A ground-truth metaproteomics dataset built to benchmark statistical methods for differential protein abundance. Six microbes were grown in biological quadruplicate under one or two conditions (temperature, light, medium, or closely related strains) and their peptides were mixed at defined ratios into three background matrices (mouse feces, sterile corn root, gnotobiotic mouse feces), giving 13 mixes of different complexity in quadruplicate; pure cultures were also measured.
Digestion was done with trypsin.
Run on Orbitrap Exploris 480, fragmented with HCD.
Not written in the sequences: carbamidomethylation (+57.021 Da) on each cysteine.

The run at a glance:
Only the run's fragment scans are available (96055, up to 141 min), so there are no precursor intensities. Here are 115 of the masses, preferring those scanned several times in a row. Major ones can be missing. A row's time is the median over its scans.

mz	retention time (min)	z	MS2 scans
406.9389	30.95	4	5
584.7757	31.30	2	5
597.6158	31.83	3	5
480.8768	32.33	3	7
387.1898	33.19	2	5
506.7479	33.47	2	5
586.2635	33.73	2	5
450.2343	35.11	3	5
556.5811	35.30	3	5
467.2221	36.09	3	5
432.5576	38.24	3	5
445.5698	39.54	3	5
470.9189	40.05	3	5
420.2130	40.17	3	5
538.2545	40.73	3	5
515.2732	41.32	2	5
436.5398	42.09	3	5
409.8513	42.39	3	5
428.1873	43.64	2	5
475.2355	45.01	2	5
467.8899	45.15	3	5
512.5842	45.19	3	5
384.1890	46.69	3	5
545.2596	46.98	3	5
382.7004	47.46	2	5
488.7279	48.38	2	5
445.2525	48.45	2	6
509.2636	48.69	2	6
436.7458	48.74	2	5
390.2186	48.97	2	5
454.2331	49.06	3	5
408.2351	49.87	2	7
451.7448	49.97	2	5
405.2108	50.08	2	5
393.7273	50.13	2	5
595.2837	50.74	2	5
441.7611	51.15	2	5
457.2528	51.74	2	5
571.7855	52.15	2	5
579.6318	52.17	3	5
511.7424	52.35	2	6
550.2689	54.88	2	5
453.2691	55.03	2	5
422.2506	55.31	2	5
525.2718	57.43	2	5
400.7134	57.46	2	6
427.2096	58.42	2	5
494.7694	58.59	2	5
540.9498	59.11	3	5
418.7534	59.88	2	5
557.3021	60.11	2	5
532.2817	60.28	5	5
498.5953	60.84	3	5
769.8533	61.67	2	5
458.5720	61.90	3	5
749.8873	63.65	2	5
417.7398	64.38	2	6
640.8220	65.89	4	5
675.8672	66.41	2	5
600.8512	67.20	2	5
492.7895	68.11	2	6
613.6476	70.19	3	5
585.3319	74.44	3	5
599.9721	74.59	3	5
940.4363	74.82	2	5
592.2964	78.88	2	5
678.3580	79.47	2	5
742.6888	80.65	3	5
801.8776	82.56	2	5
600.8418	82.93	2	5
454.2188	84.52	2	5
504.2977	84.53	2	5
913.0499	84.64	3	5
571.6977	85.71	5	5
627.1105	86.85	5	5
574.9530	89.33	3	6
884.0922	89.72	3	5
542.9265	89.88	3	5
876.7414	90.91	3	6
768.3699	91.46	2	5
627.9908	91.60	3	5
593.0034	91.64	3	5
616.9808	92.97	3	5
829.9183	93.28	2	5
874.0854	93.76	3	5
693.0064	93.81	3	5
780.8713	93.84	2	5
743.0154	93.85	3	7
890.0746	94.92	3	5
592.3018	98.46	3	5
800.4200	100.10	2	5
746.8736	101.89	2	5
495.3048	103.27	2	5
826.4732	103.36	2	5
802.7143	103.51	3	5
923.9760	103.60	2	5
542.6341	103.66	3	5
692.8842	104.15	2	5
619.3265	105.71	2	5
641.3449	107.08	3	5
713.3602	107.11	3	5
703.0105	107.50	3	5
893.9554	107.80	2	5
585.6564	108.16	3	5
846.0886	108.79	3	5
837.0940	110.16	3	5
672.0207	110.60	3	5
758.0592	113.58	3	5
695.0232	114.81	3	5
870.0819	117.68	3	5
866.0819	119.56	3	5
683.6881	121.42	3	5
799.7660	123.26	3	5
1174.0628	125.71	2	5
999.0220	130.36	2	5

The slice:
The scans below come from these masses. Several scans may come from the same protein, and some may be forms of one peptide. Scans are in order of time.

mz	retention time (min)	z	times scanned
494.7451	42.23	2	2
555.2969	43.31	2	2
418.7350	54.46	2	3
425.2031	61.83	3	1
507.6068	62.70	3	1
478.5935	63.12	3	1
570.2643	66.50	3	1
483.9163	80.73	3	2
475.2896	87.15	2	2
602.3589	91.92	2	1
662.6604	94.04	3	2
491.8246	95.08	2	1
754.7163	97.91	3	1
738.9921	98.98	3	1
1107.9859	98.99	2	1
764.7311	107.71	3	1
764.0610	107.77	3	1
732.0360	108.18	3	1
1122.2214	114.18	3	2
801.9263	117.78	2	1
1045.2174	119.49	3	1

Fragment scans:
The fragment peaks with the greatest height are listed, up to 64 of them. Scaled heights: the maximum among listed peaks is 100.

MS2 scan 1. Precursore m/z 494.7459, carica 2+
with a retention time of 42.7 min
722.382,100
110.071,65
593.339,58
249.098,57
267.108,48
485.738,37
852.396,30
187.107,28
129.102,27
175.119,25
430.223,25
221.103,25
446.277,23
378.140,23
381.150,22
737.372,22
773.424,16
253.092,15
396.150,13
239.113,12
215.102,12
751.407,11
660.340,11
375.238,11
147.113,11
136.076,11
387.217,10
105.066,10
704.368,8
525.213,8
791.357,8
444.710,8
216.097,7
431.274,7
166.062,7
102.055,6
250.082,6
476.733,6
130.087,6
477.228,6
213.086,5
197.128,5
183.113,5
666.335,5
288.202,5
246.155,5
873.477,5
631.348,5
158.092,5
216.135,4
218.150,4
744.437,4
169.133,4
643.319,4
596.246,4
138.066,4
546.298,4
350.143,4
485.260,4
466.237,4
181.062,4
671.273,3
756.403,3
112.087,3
Peak annotations: a1+ 102.055 | immonium H 110.071 | immonium R-NH3 112.087 | y1-NH3+ 158.092 | y1+ 175.119 | a2+ 239.113 | b2-H2O+ 249.098 | b2+ 267.108 | y2+ 288.202 | y3+ 375.238 | b3-H2O+ 378.140 | b3+ 396.150 | y7++ 430.223 | parent-H2O++ 485.738 | b4-H2O+ 525.213 | y5+ 593.339 | b5-H2O+ 596.246 | y6-H2O+ 704.368 | y6+ 722.382
ID: EHEFASIR
Est. probability: 99%

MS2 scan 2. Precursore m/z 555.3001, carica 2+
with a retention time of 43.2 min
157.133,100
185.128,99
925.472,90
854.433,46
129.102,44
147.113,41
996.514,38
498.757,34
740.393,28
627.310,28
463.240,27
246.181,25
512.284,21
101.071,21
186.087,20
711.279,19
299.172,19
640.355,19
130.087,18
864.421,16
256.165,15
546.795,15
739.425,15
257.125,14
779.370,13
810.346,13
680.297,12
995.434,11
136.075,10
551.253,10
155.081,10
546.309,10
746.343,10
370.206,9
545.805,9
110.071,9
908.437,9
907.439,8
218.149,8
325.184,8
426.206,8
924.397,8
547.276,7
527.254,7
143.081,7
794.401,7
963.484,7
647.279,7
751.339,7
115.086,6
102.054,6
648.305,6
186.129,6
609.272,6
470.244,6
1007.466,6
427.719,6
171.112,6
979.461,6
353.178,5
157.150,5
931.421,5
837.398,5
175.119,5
Peak annotations: immonium E 102.054 | immonium H 110.071 | int. AA-CO 115.086 | y1-H2O+ 129.102 | y1-NH3+ 130.087 | int. AA 143.081 | y1+ 147.113 | a2+ 157.133 | b2+ 185.128 | int. AN 186.087 | y2+ 246.181 | b3+ 256.165 | int. AAN 257.125 | b4-NH3+ 353.178 | b4+ 370.206 | y7++ 427.719 | y8++ 463.240 | y9++ 498.757 | y4+ 512.284 | y5+ 627.310 | y6+ 740.393 | y7+ 854.433 | b8+ 864.421 | y8-NH3+ 908.437 | y8+ 925.472 | b9+ 963.484 | y9+ 996.514
ID: LAANLDHEVK
Est. probability: 99%
Likely interfering peptide: IGQVCADAM[+15.9949]K, 2+, precursor 554.76. Ions: b2+ 171.112 | b3+ 299.172 | y5+ 551.253 | y6+ 711.279 | y7+ 810.346 | y9+ 995.434

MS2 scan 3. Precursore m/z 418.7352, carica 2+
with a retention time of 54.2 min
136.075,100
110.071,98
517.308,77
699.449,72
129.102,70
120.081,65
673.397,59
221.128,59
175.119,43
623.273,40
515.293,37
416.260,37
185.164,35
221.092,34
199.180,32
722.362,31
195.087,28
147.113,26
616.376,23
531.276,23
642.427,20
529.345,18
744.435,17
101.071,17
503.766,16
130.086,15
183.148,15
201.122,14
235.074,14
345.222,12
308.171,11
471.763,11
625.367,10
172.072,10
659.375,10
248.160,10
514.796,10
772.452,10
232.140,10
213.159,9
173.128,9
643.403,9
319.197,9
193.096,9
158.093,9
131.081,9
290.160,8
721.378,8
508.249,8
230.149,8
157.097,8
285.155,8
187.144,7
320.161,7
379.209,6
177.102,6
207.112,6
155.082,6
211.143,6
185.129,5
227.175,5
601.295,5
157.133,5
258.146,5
Peak annotations: immonium Y 136.075 | y1-NH3+ 158.093 | y1+ 175.119 | a2+ 193.096 | b2+ 221.092 | y2+ 232.140 | int. GVT 258.146 | b3+ 320.161 | y3+ 345.222 | y4+ 416.260 | y5+ 517.308 | y6+ 616.376 | y7+ 673.397
ID: YGVTALGR
Est. probability: 99%
Likely interfering peptide: TFSM[+15.9949]IKPDATK, 3+, precursor 418.88. Ions: y1+ 147.113 | y2+ 248.160 | y3+ 319.197 | y5+ 531.276 | y6+ 659.375 | y7+ 772.452

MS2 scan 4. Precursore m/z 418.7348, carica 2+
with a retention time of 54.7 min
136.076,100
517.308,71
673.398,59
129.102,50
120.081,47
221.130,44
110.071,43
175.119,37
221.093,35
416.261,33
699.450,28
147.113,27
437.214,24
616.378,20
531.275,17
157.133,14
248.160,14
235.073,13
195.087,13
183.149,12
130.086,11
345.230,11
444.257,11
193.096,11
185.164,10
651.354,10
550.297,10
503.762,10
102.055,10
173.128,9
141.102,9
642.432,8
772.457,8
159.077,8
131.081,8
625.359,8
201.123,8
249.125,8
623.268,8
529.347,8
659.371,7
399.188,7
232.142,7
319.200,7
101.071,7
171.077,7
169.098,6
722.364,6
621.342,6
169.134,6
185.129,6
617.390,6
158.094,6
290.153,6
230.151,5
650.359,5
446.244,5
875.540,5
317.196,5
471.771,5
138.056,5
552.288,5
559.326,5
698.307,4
Same precursor as scan 3 and at about the same time. The peaks in common include that scan's b2+, y1+, y2+, y3+, y4+, y5+, y6+ and y7+.
Peak annotations: immonium Y 136.076 | y1-NH3+ 158.094 | y1+ 175.119 | a2+ 193.096 | b2+ 221.093 | y2+ 232.142 | y3+ 345.230 | y4+ 416.261 | y5+ 517.308 | y6+ 616.378 | y7+ 673.398
ID: YGVTALGR
Est. probability: 99%
Likely interfering peptide: TFSM[+15.9949]IKPDATK, 3+, precursor 418.88. Ions: y1+ 147.113 | y2+ 248.160 | b2+ 249.125 | y3+ 319.200 | y5+ 531.275 | y6+ 659.371 | y7+ 772.457

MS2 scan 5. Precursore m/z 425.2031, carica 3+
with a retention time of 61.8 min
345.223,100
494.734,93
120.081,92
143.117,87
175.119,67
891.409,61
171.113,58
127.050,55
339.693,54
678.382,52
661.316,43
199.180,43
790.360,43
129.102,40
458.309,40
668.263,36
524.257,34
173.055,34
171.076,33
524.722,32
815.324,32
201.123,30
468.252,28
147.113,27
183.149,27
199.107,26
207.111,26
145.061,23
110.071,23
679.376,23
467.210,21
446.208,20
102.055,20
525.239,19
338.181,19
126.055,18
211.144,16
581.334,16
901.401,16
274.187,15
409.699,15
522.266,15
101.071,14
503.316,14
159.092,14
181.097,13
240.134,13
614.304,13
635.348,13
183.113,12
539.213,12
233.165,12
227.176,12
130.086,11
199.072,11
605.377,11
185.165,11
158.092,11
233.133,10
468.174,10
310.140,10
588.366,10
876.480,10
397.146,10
Peak annotations: immonium E 102.055 | immonium H 110.071 | a2+ 145.061 | y1-NH3+ 158.092 | immonium W 159.092 | b2+ 173.055 | y1+ 175.119 | y2+ 338.181 | y6++ 446.208 | y7++ 494.734 | y3+ 524.257 | y4+ 661.316 | y5+ 790.360 | y6+ 891.409
ID: GDLPTEHWYR
Est. probability: 99%
Likely interfering peptide: DSGHAAEFIAVR, 3+, precursor 424.88. Ions: y2+ 274.187 | y3+ 345.223 | b4+ 397.146 | y4+ 458.309 | y5+ 605.377 | b7+ 668.263 | b8+ 815.324

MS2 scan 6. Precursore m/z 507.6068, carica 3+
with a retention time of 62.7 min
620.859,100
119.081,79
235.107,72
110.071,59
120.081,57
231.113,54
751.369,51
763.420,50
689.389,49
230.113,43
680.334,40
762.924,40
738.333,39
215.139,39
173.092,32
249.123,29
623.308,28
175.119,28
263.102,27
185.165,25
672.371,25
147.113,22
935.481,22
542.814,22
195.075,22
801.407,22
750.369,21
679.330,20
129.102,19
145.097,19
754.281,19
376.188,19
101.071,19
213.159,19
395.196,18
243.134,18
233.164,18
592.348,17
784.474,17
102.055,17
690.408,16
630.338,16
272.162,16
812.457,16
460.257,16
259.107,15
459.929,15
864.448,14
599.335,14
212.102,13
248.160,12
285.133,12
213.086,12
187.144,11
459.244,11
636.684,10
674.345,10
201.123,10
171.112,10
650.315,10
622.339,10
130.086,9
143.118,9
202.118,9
Peak annotations: immonium Q 101.071 | immonium E 102.055 | y1-H2O+ 129.102 | y1-NH3+ 130.086 | y1+ 147.113 | a2+ 215.139 | b2+ 243.134 | y8-H2O++ 459.244 | y11-H2O++ 630.338 | y5+ 650.315 | y7+ 864.448 | y8+ 935.481
ID: LEQTIATIDKMEK via the M+1 peak
Est. probability: 80%
Alternatives: something unlisted (20%)

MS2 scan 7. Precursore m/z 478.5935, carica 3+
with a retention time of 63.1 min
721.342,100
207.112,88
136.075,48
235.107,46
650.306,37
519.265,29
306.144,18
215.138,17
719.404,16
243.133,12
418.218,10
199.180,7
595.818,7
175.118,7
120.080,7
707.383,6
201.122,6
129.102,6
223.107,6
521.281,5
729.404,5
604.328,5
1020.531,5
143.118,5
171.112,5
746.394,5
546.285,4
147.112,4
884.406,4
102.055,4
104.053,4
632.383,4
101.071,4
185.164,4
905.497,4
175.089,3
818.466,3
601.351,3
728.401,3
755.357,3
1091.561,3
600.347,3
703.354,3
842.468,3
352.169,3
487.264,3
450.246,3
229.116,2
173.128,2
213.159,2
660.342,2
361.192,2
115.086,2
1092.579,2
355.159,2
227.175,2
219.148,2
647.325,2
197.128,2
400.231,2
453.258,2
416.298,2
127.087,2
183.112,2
Peak annotations: immonium E 102.055 | y1-H2O+ 129.102 | y1+ 147.112 | a2+ 215.138 | b2+ 243.133 | y3+ 416.298 | y8++ 453.258 | y10++ 546.285 | y11++ 595.818 | y5+ 632.383 | y12++ 660.342 | y6+ 719.404 | y7+ 818.466 | y8+ 905.497 | y9+ 1020.531 | y10+ 1091.561
ID: LEVADSVSSELRK via the M+1 peak
Est. probability: 90%

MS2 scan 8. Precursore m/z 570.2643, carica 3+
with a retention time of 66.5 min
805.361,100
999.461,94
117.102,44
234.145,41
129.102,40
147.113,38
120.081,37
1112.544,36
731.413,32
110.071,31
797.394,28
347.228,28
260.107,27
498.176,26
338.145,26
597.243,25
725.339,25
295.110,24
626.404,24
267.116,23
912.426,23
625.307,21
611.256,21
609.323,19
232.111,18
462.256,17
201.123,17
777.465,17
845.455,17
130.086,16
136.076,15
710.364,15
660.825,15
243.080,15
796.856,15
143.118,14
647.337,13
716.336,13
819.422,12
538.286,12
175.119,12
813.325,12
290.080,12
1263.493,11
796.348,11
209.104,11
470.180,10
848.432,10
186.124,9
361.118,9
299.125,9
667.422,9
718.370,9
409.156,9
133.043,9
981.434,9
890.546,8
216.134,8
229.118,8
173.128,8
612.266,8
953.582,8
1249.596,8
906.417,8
Peak annotations: immonium H 110.071 | immonium F 120.081 | y1-H2O+ 129.102 | y1-NH3+ 130.086 | immonium C(cam) 133.043 | y1+ 147.113 | int. IS-CO 173.128 | int. IS 201.123 | int. AH 209.104 | y2-H2O+ 216.134 | int. DL 229.118 | a2+ 232.111 | y2+ 234.145 | b2+ 260.107 | int. CE 290.080 | b5++ 299.125 | int. EAH 338.145 | y3+ 347.228 | int. CEA 361.118 | y4+ 462.256 | int. CEAH 498.176 | b5+ 597.243 | y5+ 609.323 | y11++ 625.307 | y12++ 660.825 | y6+ 710.364 | y13-H2O++ 716.336 | y13++ 725.339 | y14-H2O++ 796.348 | y14-NH3++ 796.856 | y7+ 797.394 | y14++ 805.361 | y8+ 912.426 | y9+ 999.461 | y10+ 1112.544 | y11+ 1249.596
ID: VCEAHISDSTFDLSK
Est. probability: 99%

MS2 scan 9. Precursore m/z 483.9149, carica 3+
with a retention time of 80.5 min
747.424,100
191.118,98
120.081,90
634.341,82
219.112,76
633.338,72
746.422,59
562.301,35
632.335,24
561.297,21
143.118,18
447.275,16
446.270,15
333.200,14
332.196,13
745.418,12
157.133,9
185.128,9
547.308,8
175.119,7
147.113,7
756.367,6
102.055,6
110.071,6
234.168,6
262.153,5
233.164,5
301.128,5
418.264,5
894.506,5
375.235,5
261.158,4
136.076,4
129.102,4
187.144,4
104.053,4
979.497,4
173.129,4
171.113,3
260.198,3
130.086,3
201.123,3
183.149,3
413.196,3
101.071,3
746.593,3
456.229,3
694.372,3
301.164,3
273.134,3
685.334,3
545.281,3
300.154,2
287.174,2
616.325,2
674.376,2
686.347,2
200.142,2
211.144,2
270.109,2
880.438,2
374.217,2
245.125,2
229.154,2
Peak annotations: immonium E 102.055 | immonium H 110.071 | immonium F 120.081 | y1-H2O+ 129.102 | y1-NH3+ 130.086 | immonium Y 136.076 | a2+ 143.118 | y1+ 147.113 | b2+ 171.113 | y4-NH3++ 201.123 | y2+ 260.198 | y4+ 418.264 | y5+ 547.308 | b6+ 685.334 | y6+ 694.372 | b7+ 756.367 | y8+ 880.438 | y9+ 979.497
ID: GLYHVDAFEASLK
Est. probability: 99%

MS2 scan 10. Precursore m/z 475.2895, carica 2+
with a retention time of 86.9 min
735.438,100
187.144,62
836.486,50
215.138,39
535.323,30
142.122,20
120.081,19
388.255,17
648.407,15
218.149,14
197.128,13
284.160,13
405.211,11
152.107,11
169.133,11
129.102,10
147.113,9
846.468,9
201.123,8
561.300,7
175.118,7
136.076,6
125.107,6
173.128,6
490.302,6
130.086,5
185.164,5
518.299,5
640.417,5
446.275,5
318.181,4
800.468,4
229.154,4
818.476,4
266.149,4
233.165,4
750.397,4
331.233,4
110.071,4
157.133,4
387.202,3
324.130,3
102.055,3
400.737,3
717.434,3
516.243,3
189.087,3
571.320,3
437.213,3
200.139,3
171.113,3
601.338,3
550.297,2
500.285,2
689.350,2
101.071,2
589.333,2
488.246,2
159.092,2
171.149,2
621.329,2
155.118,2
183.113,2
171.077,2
Peak annotations: immonium F 120.081 | y1-H2O+ 129.102 | y1-NH3+ 130.086 | y1+ 147.113 | int. TS-H2O 171.077 | int. GI 171.113 | a2+ 187.144 | int. TS 189.087 | b2-H2O+ 197.128 | y2-H2O+ 200.139 | y2-NH3+ 201.123 | b2+ 215.138 | y2+ 218.149 | b3-H2O+ 284.160 | int. LFG 318.181 | y3+ 331.233 | y4+ 388.255 | int. SLFG 405.211 | y5-NH3+ 518.299 | y5+ 535.323 | b6-H2O+ 601.338 | y6+ 648.407 | y7-H2O+ 717.434 | y7+ 735.438 | y8-H2O+ 818.476 | y8+ 836.486
ID: LTSLFGIAK
Est. probability: 99%

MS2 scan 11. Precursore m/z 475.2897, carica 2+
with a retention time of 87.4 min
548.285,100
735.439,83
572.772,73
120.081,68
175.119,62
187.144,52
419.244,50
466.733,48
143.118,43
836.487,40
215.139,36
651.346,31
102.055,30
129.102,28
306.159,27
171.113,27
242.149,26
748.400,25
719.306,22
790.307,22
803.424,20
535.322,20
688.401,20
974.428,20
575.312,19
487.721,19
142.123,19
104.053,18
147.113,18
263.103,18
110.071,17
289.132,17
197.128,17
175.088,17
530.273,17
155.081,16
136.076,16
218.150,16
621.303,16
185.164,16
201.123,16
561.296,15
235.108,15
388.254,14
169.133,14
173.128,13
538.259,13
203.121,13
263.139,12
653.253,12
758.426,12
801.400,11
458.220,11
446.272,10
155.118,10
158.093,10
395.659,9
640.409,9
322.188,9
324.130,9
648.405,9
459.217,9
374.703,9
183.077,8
The same precursor as scan 10 and at about the same time. Recurring here: that scan's b2+, y1+, y2+, y4+, y5+, y6+, y7+ and y8+.
Peak annotations: immonium F 120.081 | y1-H2O+ 129.102 | y1+ 147.113 | a2+ 187.144 | b2-H2O+ 197.128 | y2-NH3+ 201.123 | b2+ 215.139 | y2+ 218.150 | y4+ 388.254 | y5+ 535.322 | y6+ 648.405 | y7+ 735.439 | y8+ 836.487
ID: LTSLFGIAK
Est. probability: 99%
Likely interfering peptide: AVALHGDHLDDPLEIMR, 4+, precursor 476.24. Ions: b2+ 171.113 | y1+ 175.119 | b3+ 242.149 | y2+ 306.159 | y3+ 419.244 | y4+ 548.285 | y6+ 758.426 | b8+ 801.400

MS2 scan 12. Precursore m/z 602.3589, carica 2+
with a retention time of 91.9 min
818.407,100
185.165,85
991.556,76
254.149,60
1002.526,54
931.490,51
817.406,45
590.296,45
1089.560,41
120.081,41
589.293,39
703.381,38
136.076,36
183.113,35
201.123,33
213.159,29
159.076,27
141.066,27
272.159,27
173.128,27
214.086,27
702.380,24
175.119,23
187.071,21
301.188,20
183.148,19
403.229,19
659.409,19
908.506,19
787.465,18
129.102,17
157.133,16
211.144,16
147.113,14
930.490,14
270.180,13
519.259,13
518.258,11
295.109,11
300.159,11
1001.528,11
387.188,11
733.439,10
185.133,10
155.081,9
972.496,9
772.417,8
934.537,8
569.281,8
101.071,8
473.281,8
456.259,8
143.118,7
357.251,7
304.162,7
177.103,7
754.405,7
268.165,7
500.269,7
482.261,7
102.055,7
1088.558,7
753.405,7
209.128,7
Peak annotations: immonium Q 101.071 | immonium F 120.081 | y1-H2O+ 129.102 | y1+ 147.113 | a2+ 185.165 | b2+ 213.159 | b3+ 270.180 | y7+ 659.409 | b7+ 703.381 | y8+ 787.465 | y9+ 934.537 | y10+ 991.556
ID: IVGFQSALAAVK
Est. probability: 99%
Likely interfering peptide: LSALDIADVER, 2+, precursor 601.32. Ions: y1+ 175.119 | b2+ 201.123 | b3+ 272.159 | y2+ 304.162 | y3+ 403.229 | b5+ 500.269 | y4+ 518.258 | y5+ 589.293 | y6+ 702.380 | y7+ 817.406 | y8+ 930.490 | y9+ 1001.528 | y10+ 1088.558

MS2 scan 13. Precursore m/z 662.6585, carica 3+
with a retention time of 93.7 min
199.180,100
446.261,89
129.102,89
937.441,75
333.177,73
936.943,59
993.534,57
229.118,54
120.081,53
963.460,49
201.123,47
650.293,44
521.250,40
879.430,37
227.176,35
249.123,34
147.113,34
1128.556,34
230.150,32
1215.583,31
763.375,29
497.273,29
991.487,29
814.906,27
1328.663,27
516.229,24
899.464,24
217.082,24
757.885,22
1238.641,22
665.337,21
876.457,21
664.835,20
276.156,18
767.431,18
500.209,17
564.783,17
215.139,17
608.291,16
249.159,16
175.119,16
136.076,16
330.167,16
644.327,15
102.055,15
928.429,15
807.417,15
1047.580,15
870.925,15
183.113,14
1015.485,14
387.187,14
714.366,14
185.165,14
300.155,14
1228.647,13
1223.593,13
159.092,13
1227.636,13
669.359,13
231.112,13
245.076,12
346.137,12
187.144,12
Peak annotations: immonium E 102.055 | y1+ 175.119 | a2+ 201.123 | b2+ 229.118 | int. LEG 300.155 | a3+ 330.167 | int. LEGS 387.187 | y5+ 521.250 | y10++ 564.783 | y11++ 608.291 | y6+ 650.293 | y12++ 664.835 | y12++ isotope 665.337 | y13++ 714.366 | y14++ 757.885 | y7+ 763.375 | y15++ 814.906 | y8+ 876.457 | y16++ 879.430 | y17-NH3++ 928.429 | y17++ 936.943 | y17++ isotope 937.441 | y9+ 991.487 | y10+ 1128.556 | y11+ 1215.583 | b11+ 1223.593 | y12+ 1328.663
ID: IDENSVLSHDLLEGSMAR
Est. probability: 99%

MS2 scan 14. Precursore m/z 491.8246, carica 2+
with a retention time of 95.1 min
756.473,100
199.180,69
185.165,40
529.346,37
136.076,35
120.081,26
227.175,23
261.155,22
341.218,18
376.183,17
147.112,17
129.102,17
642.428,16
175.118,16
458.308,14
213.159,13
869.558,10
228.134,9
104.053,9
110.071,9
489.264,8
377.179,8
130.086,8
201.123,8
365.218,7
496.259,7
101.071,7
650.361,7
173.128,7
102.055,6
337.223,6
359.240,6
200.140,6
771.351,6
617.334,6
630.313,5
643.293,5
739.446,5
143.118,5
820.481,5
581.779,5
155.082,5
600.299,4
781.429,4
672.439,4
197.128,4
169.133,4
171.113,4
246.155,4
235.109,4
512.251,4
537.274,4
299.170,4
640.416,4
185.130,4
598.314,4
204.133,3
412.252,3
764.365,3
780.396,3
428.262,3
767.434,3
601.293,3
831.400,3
Peak annotations: int. AV-CO 143.118 | int. AV 171.113 | y1+ 175.118 | int. LA 185.130 | a2+ 199.180 | int. IN-CO 200.140 | b2+ 227.175 | int. IN 228.134 | y2+ 246.155 | int. NLA 299.170 | b3+ 341.218 | y3+ 359.240 | int. INLA 412.252 | y4+ 458.308 | y5+ 529.346 | y6+ 642.428 | y7-NH3+ 739.446 | y7+ 756.473 | y8+ 869.558
ID: IINLAVLAR
Est. probability: 99%
Likely interfering peptide: LVPPGIMM[+15.9949]QIDGGK, 3+, precursor 491.26. Ions: y1+ 147.112 | y2+ 204.133 | b2+ 213.159 | y3+ 261.155 | y4+ 376.183 | y5+ 489.264 | y7+ 764.365

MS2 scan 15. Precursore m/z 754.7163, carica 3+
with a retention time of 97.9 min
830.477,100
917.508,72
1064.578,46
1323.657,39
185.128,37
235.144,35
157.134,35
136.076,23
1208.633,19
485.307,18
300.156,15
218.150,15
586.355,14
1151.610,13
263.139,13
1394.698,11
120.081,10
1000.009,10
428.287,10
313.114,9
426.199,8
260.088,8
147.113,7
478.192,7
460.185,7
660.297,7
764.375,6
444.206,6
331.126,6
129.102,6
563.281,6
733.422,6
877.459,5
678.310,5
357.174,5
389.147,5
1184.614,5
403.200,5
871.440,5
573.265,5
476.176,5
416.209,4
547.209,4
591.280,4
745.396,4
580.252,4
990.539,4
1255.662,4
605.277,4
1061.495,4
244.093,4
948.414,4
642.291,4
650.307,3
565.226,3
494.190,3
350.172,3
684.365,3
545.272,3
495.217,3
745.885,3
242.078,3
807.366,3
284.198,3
Peak annotations: immonium Y 136.076 | a2+ 235.144 | b2+ 263.139 | b3+ 350.172 | b4-H2O+ 403.200 | y5+ 580.252 | y7+ 764.375 | y17++ 871.440 | y8+ 877.459 | y9+ 990.539 | y20++ 1000.009 | y11+ 1184.614 | y12+ 1255.662
ID: YVSAVDSGNLAGHLIAISSACR via the M+1 peak
Est. probability: 90%

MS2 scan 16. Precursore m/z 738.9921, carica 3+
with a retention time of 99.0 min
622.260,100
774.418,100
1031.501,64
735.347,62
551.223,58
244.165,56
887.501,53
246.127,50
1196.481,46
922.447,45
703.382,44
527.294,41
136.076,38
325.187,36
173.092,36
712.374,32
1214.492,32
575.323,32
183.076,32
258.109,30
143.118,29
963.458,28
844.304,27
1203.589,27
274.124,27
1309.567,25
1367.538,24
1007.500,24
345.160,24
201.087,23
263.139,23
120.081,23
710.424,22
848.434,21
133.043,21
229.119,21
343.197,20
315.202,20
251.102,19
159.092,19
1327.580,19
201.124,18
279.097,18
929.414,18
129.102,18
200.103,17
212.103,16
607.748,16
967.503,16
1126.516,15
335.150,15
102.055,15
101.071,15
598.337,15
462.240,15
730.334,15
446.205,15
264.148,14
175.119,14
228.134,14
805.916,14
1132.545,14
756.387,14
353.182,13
Peak annotations: immonium Q 101.071 | immonium E 102.055 | immonium C(cam) 133.043 | immonium Y 136.076 | y1+ 175.119 | a2+ 201.124 | b2+ 229.119 | y2+ 335.150 | y4+ 551.223 | y5+ 622.260 | b7+ 730.334 | y6+ 735.347 | y7+ 848.434 | b9+ 929.414 | y8+ 963.458 | y9+ 1126.516 | b12+ 1367.538
ID: VESGELDQACYDLLASECR
Est. probability: 99%

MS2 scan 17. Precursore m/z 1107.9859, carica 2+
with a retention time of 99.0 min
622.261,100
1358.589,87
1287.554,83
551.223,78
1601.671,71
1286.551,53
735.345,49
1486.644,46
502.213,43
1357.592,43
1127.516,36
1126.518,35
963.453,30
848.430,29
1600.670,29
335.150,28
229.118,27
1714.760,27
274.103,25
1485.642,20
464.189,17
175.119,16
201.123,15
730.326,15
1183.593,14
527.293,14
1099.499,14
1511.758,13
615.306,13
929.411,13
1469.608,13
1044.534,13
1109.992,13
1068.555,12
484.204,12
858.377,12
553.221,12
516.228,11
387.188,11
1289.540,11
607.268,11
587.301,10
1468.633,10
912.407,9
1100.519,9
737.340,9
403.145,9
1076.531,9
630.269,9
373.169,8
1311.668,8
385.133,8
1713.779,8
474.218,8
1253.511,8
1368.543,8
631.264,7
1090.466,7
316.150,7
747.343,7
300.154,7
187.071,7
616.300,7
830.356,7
The same neutral mass as scan 16, at another charge and at about the same time. Shared peaks include that scan's y1+, y2+, y4+, y5+, y6+, y7+, y8+ and y9+.
Peak annotations: y1+ 175.119 | int. GE 187.071 | a2+ 201.123 | b2+ 229.118 | int. ESG 274.103 | int. GEL 300.154 | b3+ 316.150 | y2+ 335.150 | b4+ 373.169 | int. SGEL 387.188 | int. ESGE 403.145 | y3+ 464.189 | a5+ 474.218 | b5-H2O+ 484.204 | b5+ 502.213 | y4+ 551.223 | y5+ 622.261 | b7+ 730.326 | y6+ 735.345 | y7+ 848.430 | b8+ 858.377 | b9+ 929.411 | y8+ 963.453 | y9+ 1126.518 | y9+ isotope 1127.516 | y10+ 1286.551 | y10+ isotope 1287.554 | y11+ 1357.592 | y12-NH3+ 1468.633 | y12+ 1485.642 | y13+ 1600.670
ID: VESGELDQACYDLLASECR
Est. probability: 99%

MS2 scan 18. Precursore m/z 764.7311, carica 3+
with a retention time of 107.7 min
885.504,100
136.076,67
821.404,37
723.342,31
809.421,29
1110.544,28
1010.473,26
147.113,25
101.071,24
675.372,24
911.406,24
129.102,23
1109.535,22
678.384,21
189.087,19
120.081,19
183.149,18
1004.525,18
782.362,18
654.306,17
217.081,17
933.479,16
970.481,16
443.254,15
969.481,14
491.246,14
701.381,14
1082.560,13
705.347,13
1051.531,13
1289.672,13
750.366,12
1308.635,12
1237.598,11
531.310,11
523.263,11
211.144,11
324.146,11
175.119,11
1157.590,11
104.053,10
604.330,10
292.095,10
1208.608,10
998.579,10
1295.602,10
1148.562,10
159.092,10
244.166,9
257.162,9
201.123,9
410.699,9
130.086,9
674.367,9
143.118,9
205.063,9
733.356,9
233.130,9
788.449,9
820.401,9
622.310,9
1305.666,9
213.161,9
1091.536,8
Peak annotations: immonium Q 101.071 | immonium M 104.053 | immonium Y 136.076 | y1+ 175.119 | y4+ 523.263 | y5+ 654.306 | y6+ 782.362 | y7+ 911.406 | b10+ 969.481 | b10+ isotope 970.481 | y8+ 1010.473 | y18-NH3++ 1051.531 | b11+ 1082.560 | y9-H2O+ 1091.536 | y9+ 1109.535 | y9+ isotope 1110.544 | y10+ 1208.608
ID: GGGILNQTNNLVVVEQMNYAR via the M+2 peak
Est. probability: 90%

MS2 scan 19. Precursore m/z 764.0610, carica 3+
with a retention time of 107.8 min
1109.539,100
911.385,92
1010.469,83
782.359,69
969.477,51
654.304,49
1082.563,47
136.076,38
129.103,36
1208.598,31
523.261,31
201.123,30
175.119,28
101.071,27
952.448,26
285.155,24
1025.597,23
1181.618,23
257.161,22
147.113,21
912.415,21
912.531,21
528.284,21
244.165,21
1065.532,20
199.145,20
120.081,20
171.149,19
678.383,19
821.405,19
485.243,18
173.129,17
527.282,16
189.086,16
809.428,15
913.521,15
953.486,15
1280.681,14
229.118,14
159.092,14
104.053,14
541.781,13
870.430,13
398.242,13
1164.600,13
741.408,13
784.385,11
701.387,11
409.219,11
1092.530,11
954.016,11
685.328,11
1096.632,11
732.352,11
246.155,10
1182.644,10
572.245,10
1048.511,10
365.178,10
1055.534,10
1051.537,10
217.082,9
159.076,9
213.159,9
Peak annotations: immonium Q 101.071 | immonium M 104.053 | immonium Y 136.076 | int. VV-CO 171.149 | y1+ 175.119 | int. VV 199.145 | int. VE-CO 201.123 | int. LV 213.159 | int. VE 229.118 | y2+ 246.155 | a4+ 257.161 | b4+ 285.155 | b5+ 398.242 | y3+ 409.219 | y4+ 523.261 | y5+ 654.304 | y6+ 782.359 | b10-NH3+ 952.448 | b10+ 969.477 | y8+ 1010.469 | y18-NH3++ 1051.537 | b11-NH3+ 1065.532 | b11+ 1082.563 | y9-NH3+ 1092.530 | y9+ 1109.539 | b12-NH3+ 1164.600 | b12+ 1181.618 | y10+ 1208.598 | b13+ 1280.681
ID: GGGILNQTNNLVVVEQMNYAR
Est. probability: 99%

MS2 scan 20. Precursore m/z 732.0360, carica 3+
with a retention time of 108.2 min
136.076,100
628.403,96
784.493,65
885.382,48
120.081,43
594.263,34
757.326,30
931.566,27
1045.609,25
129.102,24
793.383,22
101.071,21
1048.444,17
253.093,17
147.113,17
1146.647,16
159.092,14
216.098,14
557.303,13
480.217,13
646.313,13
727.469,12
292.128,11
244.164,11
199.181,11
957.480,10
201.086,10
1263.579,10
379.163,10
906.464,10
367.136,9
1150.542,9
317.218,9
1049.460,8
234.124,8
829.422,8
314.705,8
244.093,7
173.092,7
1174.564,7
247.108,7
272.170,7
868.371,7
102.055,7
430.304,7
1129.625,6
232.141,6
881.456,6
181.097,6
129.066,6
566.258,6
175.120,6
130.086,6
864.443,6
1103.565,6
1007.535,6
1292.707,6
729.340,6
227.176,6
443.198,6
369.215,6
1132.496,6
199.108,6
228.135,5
Peak annotations: immonium Q 101.071 | immonium F 120.081 | y1-H2O+ 129.102 | y1-NH3+ 130.086 | immonium Y 136.076 | y1+ 147.113 | int. PT-H2O 181.097 | int. PT 199.108 | int. TN 216.098 | int. NL 228.135 | b2+ 253.093 | int. YQ 292.128 | y6++ 314.705 | y3+ 317.218 | b3+ 367.136 | int. PTLG 369.215 | b6++ 379.163 | y4+ 430.304 | b7++ 443.198 | b4+ 480.217 | b5+ 594.263 | y6+ 628.403 | y7+ 727.469 | b6+ 757.326 | y8+ 784.493 | b7-NH3+ 868.371 | b7+ 885.382 | y9+ 931.566 | y10+ 1045.609 | b8+ 1048.444 | y11-NH3+ 1129.625 | y11+ 1146.647 | y12-NH3+ 1292.707
ID: DHNLNYQYTNFGVPTLGLK
Est. probability: 99%
Likely interfering peptide: AEIDELFGEDIGR, 2+, precursor 732.36. Ions: y1+ 175.120 | b2+ 201.086 | y2+ 232.141 | y6+ 646.313 | y7+ 793.383 | y8+ 906.464 | y10+ 1150.542

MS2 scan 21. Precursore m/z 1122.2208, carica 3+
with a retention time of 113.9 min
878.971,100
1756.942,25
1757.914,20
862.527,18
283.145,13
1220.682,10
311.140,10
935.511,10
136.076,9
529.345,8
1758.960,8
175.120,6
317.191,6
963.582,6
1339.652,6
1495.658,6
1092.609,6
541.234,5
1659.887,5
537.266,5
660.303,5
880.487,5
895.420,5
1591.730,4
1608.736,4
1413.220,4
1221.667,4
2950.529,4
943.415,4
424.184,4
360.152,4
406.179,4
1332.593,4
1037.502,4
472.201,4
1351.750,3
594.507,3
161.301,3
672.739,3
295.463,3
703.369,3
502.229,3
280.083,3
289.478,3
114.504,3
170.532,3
Peak annotations: immonium Y 136.076 | y1+ 175.120 | a2+ 283.145 | b2+ 311.140 | y3+ 317.191 | int. PPDN 424.184 | y5+ 529.345 | int. PPDNI 537.266 | b4+ 541.234 | y8+ 862.527 | y16++ 878.971 | y17++ 935.511 | b8-H2O+ 943.415 | y9+ 963.582 | y10+ 1092.609 | y11+ 1220.682 | b11+ 1332.593 | b12+ 1495.658 | b13+ 1608.736 | y15+ 1659.887 | y16+ 1756.942
ID: YFETFTTAEQNYLPPDNIQETPHVIVAAR
Est. probability: 90%

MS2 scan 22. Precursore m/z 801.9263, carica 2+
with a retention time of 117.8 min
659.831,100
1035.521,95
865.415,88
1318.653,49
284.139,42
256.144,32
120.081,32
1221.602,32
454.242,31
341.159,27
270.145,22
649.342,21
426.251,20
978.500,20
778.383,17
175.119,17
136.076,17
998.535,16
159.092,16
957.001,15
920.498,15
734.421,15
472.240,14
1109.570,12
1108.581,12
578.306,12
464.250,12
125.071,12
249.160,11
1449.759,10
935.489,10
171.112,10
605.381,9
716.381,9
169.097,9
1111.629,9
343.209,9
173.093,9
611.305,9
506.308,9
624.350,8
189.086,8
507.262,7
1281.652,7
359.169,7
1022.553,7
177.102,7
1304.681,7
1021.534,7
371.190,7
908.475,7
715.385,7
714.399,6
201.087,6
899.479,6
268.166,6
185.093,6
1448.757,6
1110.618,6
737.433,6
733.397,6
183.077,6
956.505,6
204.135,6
Peak annotations: immonium F 120.081 | immonium W 159.092 | b2+ 171.112 | int. EA-CO 173.093 | y1+ 175.119 | int. EA-H2O 183.077 | int. EA 201.087 | int. PW-CO 256.144 | int. GIP 268.166 | int. PW 284.139 | int. PWG 341.159 | int. GIPW 454.242 | y4+ 507.262 | y5+ 578.306 | y11++ 611.305 | b6+ 624.350 | y6+ 649.342 | y12++ 659.831 | b7+ 737.433 | y7+ 778.383 | y8+ 865.415 | y9+ 978.500 | y10+ 1035.521 | y11+ 1221.602 | y12+ 1318.653
ID: LGIPWGISEAAFNAR via the M+1 peak
Est. probability: 99%

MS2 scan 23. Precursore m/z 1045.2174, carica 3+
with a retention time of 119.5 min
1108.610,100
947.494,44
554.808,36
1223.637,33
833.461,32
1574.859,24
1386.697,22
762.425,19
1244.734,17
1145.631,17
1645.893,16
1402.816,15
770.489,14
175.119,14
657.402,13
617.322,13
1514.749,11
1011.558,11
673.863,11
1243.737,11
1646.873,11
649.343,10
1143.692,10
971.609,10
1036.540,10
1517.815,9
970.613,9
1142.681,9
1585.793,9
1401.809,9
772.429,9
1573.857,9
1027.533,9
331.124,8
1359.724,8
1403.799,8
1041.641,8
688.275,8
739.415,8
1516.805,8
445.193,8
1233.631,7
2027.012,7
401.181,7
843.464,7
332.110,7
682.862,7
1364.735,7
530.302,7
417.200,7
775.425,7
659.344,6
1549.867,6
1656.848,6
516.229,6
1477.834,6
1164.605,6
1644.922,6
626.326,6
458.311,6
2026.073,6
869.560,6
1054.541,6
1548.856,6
Peak annotations: y1+ 175.119 | y4+ 530.302 | y10++ 554.808 | b13-H2O++ 617.322 | b13++ 626.326 | b7+ 649.343 | y5+ 659.344 | b14-H2O++ 673.863 | b14++ 682.862 | b15++ 739.415 | b8+ 762.425 | y6+ 772.429 | b9+ 833.461 | y7+ 843.464 | b19-NH3++ 947.494 | y9+ 1011.558 | y10+ 1108.610 | b12+ 1164.605 | y11+ 1223.637 | b13-H2O+ 1233.631 | b14+ 1364.735 | y12+ 1386.697 | b15+ 1477.834 | y13+ 1514.749 | b16+ 1548.856 | b16+ isotope 1549.867 | y14+ 1585.793 | y15+ 1656.848
ID: GLGHNAVIAPYASLLAAQYDPPAALENLQR
Est. probability: 99%
Likely interfering peptide: TNDIAGDGTTTATVLAQAIVR, 2+, precursor 1044.55. Ions: b3+ 331.124 | y4+ 458.311 | y6+ 657.402 | y7+ 770.489 | y8+ 869.560 | y10+ 1041.641 | y11+ 1142.681 | y12+ 1243.737 | y14+ 1401.809 | y16+ 1573.857

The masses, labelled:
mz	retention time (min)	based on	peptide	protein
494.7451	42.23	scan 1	EHEFASIR	ndvB
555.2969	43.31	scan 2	LAANLDHEVK	ndvB
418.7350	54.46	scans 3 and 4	YGVTALGR	ndvB
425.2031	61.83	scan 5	GDLPTEHWYR	ndvB
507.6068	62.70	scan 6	LEQTIATIDKMEK via the M+1 peak (uncertain)	ndvB, if the peptide is right
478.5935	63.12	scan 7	LEVADSVSSELRK via the M+1 peak	ndvB
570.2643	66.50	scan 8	VCEAHISDSTFDLSK	ndvB
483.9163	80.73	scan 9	GLYHVDAFEASLK	ndvB
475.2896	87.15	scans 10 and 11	LTSLFGIAK	ndvB
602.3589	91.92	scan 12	IVGFQSALAAVK	ndvB
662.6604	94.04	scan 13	IDENSVLSHDLLEGSMAR	ndvB
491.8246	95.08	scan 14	IINLAVLAR	ndvB
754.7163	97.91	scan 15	YVSAVDSGNLAGHLIAISSACR via the M+1 peak	ndvB
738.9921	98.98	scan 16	VESGELDQACYDLLASECR	ndvB
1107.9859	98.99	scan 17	VESGELDQACYDLLASECR	ndvB
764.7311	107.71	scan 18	GGGILNQTNNLVVVEQMNYAR via the M+2 peak	ndvB
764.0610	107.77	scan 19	GGGILNQTNNLVVVEQMNYAR	ndvB
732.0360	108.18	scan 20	DHNLNYQYTNFGVPTLGLK	ndvB
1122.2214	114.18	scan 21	YFETFTTAEQNYLPPDNIQETPHVIVAAR	ndvB
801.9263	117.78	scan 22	LGIPWGISEAAFNAR via the M+1 peak	ndvB
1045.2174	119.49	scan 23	GLGHNAVIAPYASLLAAQYDPPAALENLQR	ndvB

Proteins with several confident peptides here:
- Scans 1, 2, 3, 4, 5, 7, 8, 9, 10, 11, 12, 13, 14, 15, 16, 17, 18, 19, 20, 21, 22 and 23: 18 peptides of Transmembrane beta (1-->2) glucan biosynthesis protein (ndvB, Q1MAB2, Rhizobium johnstonii). These scans cover residues 715-727, 730-747, 790-797, 987-999, 1007-1035, 1099-1120, 1169-1180, 1182-1198, 1203-1212, 1229-1243, 1284-1321, 1356-1376, 1378-1411 and 1413-1442 of its 2839 residues. Scan 6 may belong here too.